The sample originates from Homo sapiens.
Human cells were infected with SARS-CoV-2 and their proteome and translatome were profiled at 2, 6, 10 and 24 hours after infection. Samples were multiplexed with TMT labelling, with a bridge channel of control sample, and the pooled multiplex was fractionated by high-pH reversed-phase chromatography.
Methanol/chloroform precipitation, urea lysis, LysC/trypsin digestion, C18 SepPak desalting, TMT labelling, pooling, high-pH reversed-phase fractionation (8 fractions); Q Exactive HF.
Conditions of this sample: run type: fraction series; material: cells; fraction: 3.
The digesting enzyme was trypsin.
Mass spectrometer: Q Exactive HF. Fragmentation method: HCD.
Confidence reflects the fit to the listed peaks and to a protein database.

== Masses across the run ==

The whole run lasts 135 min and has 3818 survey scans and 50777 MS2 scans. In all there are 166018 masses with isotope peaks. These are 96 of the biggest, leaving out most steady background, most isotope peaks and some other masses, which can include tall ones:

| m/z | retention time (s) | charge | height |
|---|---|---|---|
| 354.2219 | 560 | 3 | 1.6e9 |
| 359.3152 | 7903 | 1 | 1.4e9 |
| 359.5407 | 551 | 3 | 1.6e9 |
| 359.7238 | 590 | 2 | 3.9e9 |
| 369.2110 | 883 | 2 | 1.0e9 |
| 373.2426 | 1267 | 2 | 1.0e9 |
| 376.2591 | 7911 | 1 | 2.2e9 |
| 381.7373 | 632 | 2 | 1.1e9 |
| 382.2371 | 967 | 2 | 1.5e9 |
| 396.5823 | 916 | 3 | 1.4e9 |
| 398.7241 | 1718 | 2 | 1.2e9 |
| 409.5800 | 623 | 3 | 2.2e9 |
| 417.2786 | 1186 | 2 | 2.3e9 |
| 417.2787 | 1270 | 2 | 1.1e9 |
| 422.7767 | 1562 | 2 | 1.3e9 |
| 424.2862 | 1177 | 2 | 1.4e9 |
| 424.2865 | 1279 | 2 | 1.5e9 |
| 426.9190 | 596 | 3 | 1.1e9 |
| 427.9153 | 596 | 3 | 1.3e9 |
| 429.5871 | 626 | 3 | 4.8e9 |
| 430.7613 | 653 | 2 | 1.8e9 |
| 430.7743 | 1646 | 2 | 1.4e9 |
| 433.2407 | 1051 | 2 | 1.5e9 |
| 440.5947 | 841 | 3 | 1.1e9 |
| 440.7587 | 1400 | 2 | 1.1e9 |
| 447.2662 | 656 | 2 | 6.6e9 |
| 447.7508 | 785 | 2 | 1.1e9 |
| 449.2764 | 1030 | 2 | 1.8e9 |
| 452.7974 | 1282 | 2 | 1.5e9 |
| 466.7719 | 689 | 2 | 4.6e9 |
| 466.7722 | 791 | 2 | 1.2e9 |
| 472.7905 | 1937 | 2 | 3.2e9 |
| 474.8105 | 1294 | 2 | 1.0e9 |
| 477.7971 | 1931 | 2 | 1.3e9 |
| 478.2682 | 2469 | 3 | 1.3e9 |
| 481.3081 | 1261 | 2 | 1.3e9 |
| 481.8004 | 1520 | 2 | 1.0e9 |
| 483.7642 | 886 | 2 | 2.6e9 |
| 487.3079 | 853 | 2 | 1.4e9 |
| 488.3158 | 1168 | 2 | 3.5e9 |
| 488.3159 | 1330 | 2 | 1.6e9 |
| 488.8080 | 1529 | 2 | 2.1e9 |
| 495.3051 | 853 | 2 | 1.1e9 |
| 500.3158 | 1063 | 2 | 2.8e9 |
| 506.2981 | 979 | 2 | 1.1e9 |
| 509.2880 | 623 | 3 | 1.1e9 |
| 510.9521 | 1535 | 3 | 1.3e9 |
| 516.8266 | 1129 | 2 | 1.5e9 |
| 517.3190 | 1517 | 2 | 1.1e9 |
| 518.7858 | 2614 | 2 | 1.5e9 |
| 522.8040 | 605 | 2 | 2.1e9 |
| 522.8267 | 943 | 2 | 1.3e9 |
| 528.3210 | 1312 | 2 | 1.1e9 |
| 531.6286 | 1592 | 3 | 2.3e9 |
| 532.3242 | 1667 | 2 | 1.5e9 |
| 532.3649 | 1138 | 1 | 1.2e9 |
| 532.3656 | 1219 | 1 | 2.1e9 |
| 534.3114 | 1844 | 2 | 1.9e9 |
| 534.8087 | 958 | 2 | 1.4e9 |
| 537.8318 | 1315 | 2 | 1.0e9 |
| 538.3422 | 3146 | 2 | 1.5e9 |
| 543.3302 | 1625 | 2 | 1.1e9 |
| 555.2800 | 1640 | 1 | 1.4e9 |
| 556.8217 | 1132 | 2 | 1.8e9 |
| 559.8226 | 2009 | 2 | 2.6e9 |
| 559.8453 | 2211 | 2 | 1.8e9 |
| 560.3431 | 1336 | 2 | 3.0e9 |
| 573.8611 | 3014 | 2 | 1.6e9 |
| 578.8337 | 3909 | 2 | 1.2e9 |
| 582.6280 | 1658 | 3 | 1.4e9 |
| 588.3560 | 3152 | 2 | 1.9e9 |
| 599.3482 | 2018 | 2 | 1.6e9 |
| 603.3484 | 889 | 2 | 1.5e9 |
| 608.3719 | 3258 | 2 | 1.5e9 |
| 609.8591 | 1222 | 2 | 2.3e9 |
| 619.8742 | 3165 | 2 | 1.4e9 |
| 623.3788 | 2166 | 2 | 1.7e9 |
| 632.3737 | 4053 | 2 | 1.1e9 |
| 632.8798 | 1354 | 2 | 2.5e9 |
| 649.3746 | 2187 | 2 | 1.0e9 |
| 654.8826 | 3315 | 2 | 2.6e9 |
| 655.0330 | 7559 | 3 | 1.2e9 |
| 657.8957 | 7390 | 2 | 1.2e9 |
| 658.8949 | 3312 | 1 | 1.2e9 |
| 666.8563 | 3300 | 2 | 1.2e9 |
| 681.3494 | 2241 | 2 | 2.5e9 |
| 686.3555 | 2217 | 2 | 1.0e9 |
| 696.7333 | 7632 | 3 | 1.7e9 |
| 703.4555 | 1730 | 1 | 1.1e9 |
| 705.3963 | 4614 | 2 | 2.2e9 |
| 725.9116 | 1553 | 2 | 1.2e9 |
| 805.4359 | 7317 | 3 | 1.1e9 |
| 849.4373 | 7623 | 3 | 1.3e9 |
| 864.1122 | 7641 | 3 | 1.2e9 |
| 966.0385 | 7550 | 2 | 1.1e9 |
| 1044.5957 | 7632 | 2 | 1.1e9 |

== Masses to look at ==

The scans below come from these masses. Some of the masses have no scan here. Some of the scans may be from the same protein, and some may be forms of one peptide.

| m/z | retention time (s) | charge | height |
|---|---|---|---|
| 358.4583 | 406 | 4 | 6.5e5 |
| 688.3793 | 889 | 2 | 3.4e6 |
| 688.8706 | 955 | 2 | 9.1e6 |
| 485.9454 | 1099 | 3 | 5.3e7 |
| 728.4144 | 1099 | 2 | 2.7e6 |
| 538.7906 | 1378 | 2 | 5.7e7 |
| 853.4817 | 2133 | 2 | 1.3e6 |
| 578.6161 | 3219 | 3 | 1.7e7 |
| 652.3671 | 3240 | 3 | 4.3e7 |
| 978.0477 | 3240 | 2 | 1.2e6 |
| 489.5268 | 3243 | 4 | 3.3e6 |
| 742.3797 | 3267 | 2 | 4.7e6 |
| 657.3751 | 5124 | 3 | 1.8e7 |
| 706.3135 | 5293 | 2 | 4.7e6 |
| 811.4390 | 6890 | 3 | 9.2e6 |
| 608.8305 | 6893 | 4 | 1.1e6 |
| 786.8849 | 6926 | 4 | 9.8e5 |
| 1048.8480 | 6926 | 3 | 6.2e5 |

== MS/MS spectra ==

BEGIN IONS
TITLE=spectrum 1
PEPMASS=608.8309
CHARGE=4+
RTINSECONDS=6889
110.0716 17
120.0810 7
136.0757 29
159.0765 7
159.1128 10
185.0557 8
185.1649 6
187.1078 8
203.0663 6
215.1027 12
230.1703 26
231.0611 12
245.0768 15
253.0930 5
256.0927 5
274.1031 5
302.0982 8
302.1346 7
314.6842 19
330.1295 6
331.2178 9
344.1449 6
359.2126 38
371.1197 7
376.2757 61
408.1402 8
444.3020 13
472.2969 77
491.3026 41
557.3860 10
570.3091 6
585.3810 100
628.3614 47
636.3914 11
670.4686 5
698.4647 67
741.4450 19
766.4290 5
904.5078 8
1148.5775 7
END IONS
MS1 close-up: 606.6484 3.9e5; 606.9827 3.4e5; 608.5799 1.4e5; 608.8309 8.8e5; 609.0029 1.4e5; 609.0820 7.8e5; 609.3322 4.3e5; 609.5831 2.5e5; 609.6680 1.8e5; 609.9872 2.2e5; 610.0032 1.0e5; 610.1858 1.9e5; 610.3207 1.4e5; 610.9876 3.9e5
Interpretation: (+229.16)-EIILVDDASVDEYLHDK(+229.16)
Assignment confidence: 99%
Interpreted peaks:
110.07	imm. H
136.08	imm. Y
159.08	internal AS
159.11	internal SV-CO
187.11	internal SV
203.07	internal DD-CO
215.10	internal VD
230.17	tag ion
231.06	internal DD
245.08	internal DE
253.09	internal HD
256.09	internal DAS-H2O
274.10	internal DAS
302.10	internal DDA
302.13	internal SVD
314.68	y3++
330.13	internal VDD
331.22	a1
344.14	internal VDE
359.21	b1
376.28	y1
408.14	internal DEY
444.30	a2
472.30	b2
491.30	y2
557.39	a3
585.38	b3
628.36	y3
670.47	a4
698.46	b4
741.45	y4
904.51	y5
1148.58	y7

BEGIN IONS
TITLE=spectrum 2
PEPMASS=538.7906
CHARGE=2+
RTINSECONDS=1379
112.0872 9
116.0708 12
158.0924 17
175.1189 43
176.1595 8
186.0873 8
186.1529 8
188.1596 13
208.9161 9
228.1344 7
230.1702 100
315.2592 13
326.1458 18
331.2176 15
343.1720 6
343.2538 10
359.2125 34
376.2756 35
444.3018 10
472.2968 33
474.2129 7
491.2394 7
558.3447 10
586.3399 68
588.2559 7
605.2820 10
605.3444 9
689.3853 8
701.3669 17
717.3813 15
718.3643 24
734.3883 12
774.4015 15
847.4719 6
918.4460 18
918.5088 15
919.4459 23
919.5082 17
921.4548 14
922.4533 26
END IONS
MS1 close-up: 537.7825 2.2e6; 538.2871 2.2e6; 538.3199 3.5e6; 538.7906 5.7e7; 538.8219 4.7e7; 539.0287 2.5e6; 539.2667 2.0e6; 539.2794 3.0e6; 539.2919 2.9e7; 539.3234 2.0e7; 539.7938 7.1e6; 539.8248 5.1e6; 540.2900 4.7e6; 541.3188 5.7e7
Interpretation: (+229.16)-ELNMGQR
Assignment confidence: 99%
Interpreted peaks:
112.09	imm. R-NH3
158.09	y1-NH3
175.12	y1
186.09	internal GQ
228.13	internal LN
230.17	tag ion
331.22	a1
343.17	y3-NH3
359.21	b1
444.30	a2
472.30	b2
474.21	y4-NH3
491.24	y4
558.34	a3
586.34	b3
588.26	y5-NH3
605.28	y5
689.39	a4
717.38	b4
718.36	y6
774.40	b5

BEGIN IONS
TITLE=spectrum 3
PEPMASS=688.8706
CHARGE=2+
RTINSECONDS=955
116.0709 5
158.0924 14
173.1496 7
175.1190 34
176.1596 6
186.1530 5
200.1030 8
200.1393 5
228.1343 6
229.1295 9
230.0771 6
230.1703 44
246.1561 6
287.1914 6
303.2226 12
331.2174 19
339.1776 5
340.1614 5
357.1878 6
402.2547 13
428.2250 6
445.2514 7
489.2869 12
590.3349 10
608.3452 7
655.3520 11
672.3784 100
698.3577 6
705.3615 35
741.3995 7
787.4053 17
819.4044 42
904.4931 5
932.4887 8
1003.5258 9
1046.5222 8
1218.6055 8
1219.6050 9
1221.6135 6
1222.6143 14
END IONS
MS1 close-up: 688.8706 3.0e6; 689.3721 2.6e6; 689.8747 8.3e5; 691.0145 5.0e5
Interpretation: (+229.16)-TASTN(+0.98)NIAQAR
Assignment confidence: 99%
Interpreted peaks:
158.09	y1-NH3
175.12	y1
200.10	internal AQ
200.14	internal NI-CO
228.13	internal NI
229.13	y2-NH3
230.08	internal N(+0.98)N
230.17	tag ion
246.16	y2
303.22	a1
331.22	b1
357.19	y3-NH3
402.25	b2
428.23	y4-NH3
445.25	y4
489.29	b3
590.33	b4
655.35	y6-NH3
672.38	y6
705.36	b5
787.41	y7
819.40	b6
904.49	a7
932.49	b7
1003.53	b8
1046.52	y10

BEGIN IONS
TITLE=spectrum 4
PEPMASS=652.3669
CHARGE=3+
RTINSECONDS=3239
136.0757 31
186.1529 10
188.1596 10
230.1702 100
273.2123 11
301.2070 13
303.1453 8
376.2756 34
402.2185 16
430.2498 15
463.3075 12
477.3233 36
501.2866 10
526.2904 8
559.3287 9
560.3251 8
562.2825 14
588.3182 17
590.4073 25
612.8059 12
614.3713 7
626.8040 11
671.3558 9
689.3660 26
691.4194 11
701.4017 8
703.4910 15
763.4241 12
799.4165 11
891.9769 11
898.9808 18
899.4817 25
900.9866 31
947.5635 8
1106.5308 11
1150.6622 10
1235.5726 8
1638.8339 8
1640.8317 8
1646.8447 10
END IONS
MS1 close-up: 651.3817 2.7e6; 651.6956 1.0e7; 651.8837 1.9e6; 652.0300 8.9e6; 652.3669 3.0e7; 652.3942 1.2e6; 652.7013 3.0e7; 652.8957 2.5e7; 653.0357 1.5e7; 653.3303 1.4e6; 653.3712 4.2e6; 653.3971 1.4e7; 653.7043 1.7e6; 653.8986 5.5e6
Interpretation: (+229.16)-AEGTTYRDELLTK(+229.16)
Assignment confidence: 99%
Interpreted peaks:
136.08	imm. Y
230.17	tag ion
273.21	a1
301.21	b1
376.28	y1
430.25	b2
477.32	y2
560.33	a4
562.28	b8++
588.32	b4
590.41	y3
626.80	b9++
671.36	b5-H2O
689.37	b5
703.49	y4
763.42	y11++
947.56	y6
1106.53	b8-NH3
1235.57	b9-NH3

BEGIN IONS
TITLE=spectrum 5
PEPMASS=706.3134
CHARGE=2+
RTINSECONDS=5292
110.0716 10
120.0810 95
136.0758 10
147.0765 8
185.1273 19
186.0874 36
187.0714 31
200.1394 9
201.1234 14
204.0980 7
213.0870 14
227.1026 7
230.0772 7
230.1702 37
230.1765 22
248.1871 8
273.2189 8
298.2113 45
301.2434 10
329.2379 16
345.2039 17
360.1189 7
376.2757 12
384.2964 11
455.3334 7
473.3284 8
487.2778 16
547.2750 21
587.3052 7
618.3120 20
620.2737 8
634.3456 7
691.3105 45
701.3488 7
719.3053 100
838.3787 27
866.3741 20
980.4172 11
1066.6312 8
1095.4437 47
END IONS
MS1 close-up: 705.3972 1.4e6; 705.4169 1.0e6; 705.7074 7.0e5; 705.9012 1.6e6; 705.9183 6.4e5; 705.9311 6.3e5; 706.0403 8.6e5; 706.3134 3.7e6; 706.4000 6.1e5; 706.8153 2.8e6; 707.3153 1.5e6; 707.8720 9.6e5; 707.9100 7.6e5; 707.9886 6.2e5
Interpretation: no confident match

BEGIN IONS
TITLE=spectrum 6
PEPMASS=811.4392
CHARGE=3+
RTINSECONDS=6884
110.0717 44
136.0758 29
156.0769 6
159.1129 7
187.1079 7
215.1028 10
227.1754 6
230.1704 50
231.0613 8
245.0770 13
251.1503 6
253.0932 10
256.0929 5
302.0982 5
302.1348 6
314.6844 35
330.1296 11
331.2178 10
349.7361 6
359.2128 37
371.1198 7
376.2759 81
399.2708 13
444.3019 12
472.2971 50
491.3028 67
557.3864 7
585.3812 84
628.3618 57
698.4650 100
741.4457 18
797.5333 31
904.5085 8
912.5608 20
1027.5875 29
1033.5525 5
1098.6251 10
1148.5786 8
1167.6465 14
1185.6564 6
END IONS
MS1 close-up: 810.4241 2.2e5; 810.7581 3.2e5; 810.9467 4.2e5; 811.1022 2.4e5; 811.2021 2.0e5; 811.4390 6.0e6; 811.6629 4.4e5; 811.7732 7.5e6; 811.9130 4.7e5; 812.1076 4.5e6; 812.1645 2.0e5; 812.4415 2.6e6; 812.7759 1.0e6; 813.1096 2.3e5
The same neutral mass as scan 1, in a different charge state and at about the same time. Shared peaks include scan 1's b4, y1, y2, y3, y3++, y4, y5 and y7.
Interpretation: (+229.16)-EIILVDDASVDEYLHDK(+229.16)
Assignment confidence: 99%
Interpreted peaks:
110.07	imm. H
136.08	imm. Y
159.11	internal SV-CO
187.11	internal SV
215.10	internal VD
227.18	internal II
230.17	tag ion
231.06	internal DD
245.08	internal DE
251.15	internal LH
253.09	internal HD
302.10	internal DDA
302.13	internal SVD
314.68	y3++
330.13	internal VDD
331.22	a1
359.21	b1
376.28	y1
444.30	a2
472.30	b2
491.30	y2
557.39	a3
585.38	b3
628.36	y3
698.47	b4
741.45	y4
797.53	b5
904.51	y5
912.56	b6
1027.59	b7
1033.55	y6
1098.63	b8
1148.58	y7
1167.65	b9-H2O
1185.66	b9

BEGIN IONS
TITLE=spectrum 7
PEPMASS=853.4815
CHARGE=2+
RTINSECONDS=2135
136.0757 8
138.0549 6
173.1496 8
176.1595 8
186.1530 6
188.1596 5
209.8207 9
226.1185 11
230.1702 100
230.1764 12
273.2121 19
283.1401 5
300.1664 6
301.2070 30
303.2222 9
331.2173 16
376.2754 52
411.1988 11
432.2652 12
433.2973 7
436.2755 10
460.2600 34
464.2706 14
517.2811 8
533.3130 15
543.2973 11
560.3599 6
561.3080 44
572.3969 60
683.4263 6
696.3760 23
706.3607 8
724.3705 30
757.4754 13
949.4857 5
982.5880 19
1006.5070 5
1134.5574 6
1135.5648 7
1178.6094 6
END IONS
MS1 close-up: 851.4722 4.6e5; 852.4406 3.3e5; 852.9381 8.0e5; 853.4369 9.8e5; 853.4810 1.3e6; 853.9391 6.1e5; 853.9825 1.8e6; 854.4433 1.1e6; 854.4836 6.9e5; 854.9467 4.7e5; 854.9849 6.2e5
Interpretation: (+229.16)-TETYPQGQPVK(+229.16)
Assignment confidence: 99%
Interpreted peaks:
136.08	imm. Y
226.12	internal PQ
230.17	tag ion
283.14	internal PQG
303.22	a1
331.22	b1
376.28	y1
411.20	internal PQGQ
432.27	a2
460.26	b2
533.31	a3
543.30	b3-H2O
561.31	b3
572.40	y3
683.43	y4-NH3
696.38	a4
706.36	b4-H2O
724.37	b4
757.48	y5
949.49	b6
982.59	y7
1006.51	b7
1134.56	b8
1135.56	b8 13C

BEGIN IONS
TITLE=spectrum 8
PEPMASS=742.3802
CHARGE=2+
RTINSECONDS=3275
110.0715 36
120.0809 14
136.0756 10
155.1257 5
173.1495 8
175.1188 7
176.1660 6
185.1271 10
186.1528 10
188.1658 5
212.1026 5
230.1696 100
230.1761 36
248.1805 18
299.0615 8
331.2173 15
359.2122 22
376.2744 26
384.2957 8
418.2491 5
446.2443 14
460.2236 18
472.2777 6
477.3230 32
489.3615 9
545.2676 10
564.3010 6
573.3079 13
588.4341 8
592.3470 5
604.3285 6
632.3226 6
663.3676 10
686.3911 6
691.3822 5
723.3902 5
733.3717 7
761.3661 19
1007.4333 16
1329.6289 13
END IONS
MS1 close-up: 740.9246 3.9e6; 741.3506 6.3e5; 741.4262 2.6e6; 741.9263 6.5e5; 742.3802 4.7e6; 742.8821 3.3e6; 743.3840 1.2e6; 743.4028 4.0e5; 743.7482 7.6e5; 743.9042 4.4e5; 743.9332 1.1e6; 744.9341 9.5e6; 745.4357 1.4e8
Interpretation: (+229.16)-ESWEMDTK(+229.16)
Assignment confidence: 99%
Interpreted peaks:
230.17	tag ion
331.22	a1
359.21	b1
376.27	y1
418.25	a2
446.24	b2
477.32	y2
592.35	y3
604.33	a3
632.32	b3
723.39	y4
733.37	p-H2O++
761.37	b4
1007.43	b6

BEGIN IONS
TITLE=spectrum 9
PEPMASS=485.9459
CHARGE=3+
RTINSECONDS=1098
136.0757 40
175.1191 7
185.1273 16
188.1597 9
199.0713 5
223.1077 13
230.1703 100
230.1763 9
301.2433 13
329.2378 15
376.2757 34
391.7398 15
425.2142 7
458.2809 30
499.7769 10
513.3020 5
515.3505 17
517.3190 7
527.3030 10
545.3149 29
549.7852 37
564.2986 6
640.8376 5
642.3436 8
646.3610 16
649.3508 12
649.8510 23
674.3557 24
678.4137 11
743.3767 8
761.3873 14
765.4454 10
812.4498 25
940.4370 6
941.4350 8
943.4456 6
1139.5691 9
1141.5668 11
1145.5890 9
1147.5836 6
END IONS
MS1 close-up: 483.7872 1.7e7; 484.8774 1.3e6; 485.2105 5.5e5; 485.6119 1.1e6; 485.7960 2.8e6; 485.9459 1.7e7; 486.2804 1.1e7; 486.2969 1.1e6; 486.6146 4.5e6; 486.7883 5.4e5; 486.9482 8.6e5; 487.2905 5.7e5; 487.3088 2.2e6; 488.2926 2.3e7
Interpretation: (+229.16)-VESESYRK(+229.16)
Assignment confidence: 99%
Interpreted peaks:
136.08	imm. Y
230.17	tag ion
301.24	a1
329.24	b1
376.28	y1
391.74	y4++
458.28	b2
499.78	y6++
515.35	y2-NH3
517.32	a3
527.30	b3-H2O
545.31	b3
564.30	y7++
646.36	a4
674.36	b4
678.41	y3-NH3
743.38	b5-H2O
761.39	b5
765.45	y4-NH3

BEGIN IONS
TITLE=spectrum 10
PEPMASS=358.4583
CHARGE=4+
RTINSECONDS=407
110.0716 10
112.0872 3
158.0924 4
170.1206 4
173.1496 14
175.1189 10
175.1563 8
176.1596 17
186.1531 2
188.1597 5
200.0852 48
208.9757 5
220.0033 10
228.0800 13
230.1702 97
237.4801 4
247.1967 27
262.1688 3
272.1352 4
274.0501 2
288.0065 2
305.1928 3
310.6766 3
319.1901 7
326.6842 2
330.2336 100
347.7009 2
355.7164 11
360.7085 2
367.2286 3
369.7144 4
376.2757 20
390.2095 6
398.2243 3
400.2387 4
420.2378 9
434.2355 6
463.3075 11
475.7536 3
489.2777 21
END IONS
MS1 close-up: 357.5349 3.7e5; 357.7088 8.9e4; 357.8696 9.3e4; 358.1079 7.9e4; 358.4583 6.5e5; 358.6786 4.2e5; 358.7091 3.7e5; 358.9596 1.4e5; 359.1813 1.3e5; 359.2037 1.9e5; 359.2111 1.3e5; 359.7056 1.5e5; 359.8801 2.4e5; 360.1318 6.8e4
Interpretation: (+229.16)-HRNTETSK(+229.16)
Assignment confidence: 90%
Interpreted peaks:
110.07	imm. H
112.09	imm. R-NH3
230.17	tag ion
262.17	b2++
310.68	b3-NH3++
319.19	b3++
360.71	b4-H2O++
367.23	b1
369.71	b4++
376.28	y1
434.24	b5++
463.31	y2
475.75	b6-H2O++

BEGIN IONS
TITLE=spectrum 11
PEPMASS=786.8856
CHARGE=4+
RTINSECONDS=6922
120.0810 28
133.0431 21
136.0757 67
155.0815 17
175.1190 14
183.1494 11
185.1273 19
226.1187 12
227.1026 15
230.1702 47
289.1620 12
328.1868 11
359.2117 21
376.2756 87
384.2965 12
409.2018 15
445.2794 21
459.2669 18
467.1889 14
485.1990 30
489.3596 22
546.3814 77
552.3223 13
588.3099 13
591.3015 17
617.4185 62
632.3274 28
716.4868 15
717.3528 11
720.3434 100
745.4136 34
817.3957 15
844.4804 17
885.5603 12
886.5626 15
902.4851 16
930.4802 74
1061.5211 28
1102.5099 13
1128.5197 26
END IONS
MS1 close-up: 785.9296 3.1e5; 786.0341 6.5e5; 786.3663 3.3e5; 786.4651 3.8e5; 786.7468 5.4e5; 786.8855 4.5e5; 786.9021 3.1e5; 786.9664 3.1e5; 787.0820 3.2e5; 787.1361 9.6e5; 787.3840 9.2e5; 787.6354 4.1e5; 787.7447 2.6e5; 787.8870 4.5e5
Interpretation: (+229.16)-MTEEPLMC(+57.02)AYC(+57.02)VTEPGAGSDVAGIK(+229.16)
Assignment confidence: 90%
Interpreted peaks:
133.04	imm. C(cam)
136.08	imm. Y
155.08	internal PG
226.12	internal PGA
227.10	internal EP
230.17	tag ion
376.28	y1
485.20	internal PGAGSD
489.36	y2
546.38	y3
552.32	y10++
591.30	b3
617.42	y4
716.49	y5
720.34	b4
817.40	b5
902.49	a6
930.48	b6
1061.52	b7
Looks chimeric with: (+229.16)-TPM(+15.99)GIVLDALEQQEEGINR (3+, m/z 786.75): y1 175.12, y2 289.16, y4 459.27, y5 588.31, b4 632.33, y6 717.35, b5 745.41, b6 844.48, y9 1102.51

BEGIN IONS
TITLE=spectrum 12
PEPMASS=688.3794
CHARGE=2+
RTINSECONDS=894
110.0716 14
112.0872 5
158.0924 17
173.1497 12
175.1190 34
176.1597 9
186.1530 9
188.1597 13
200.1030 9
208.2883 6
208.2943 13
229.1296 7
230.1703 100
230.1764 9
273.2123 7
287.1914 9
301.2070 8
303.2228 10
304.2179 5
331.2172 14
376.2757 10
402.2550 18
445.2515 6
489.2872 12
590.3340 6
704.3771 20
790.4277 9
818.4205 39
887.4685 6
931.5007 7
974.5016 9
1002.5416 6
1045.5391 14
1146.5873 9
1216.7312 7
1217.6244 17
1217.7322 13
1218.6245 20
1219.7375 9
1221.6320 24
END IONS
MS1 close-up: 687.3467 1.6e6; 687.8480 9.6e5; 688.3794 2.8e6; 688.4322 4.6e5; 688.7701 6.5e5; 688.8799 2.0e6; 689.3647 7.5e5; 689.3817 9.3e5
Relative to scan 3, the neutral mass is about 0.98 Da lighter. Recurring here: scan 3's b1, b2, b3, b4, y1 and y4. Moved by the same mass: that scan's b5 to 704.38, b6 to 818.42, b7 to 931.50, b8 to 1002.54, y10 to 1045.54.
Interpretation: (+229.16)-TASTNNIAQAR
Assignment confidence: 99%
Interpreted peaks:
112.09	imm. R-NH3
158.09	y1-NH3
175.12	y1
229.13	y2-NH3
230.17	tag ion
303.22	a1
331.22	b1
402.26	b2
445.25	y4
489.29	b3
590.33	b4
704.38	b5
790.43	a6
818.42	b6
887.47	y8
931.50	b7
974.50	y9
1002.54	b8
1045.54	y10

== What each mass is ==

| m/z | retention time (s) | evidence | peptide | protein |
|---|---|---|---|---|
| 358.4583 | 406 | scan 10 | (+229.16)-HRNTETSK(+229.16) | AP3D1 |
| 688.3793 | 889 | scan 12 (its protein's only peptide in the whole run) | (+229.16)-TASTNNIAQAR | GNG12 (rests on one peptide) |
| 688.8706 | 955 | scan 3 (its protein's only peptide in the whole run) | (+229.16)-TASTN(+0.98)NIAQAR | GNG12 (rests on one peptide) |
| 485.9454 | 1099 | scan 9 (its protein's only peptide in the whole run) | (+229.16)-VESESYRK(+229.16) | ENOPH1 (rests on one peptide) |
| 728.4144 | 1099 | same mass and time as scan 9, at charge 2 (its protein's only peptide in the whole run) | (+229.16)-VESESYRK(+229.16) | ENOPH1 (rests on one peptide) |
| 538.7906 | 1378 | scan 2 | (+229.16)-ELNMGQR | ACADM |
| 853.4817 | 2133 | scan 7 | (+229.16)-TETYPQGQPVK(+229.16) | SRBD1 |
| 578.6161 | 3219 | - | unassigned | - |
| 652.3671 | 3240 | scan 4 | (+229.16)-AEGTTYRDELLTK(+229.16) | AP3D1 |
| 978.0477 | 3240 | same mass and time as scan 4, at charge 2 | (+229.16)-AEGTTYRDELLTK(+229.16) | AP3D1 |
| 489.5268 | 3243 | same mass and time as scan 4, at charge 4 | (+229.16)-AEGTTYRDELLTK(+229.16) | AP3D1 |
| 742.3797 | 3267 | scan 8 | (+229.16)-ESWEMDTK(+229.16) | FKBP5 |
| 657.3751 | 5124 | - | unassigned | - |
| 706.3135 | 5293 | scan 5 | unassigned | - |
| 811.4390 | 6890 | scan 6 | (+229.16)-EIILVDDASVDEYLHDK(+229.16) | GALNT3 |
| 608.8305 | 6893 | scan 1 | (+229.16)-EIILVDDASVDEYLHDK(+229.16) | GALNT3 |
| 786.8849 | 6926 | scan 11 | (+229.16)-MTEEPLMC(+57.02)AYC(+57.02)VTEPGAGSDVAGIK(+229.16) | ACADM |
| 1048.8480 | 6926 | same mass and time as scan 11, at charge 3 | (+229.16)-MTEEPLMC(+57.02)AYC(+57.02)VTEPGAGSDVAGIK(+229.16) | ACADM |

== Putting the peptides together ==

- Scans 2 and 11: 2 peptides of Medium-chain specific acyl-CoA dehydrogenase, mitochondrial (ACADM, P11310). These scans cover residues 149-173 and 237-243 of its 421 residues.
- Scans 4 and 10: 2 peptides of AP-3 complex subunit delta-1 (AP3D1, O14617). These scans cover residues 387-399 and 821-828 of its 1153 residues.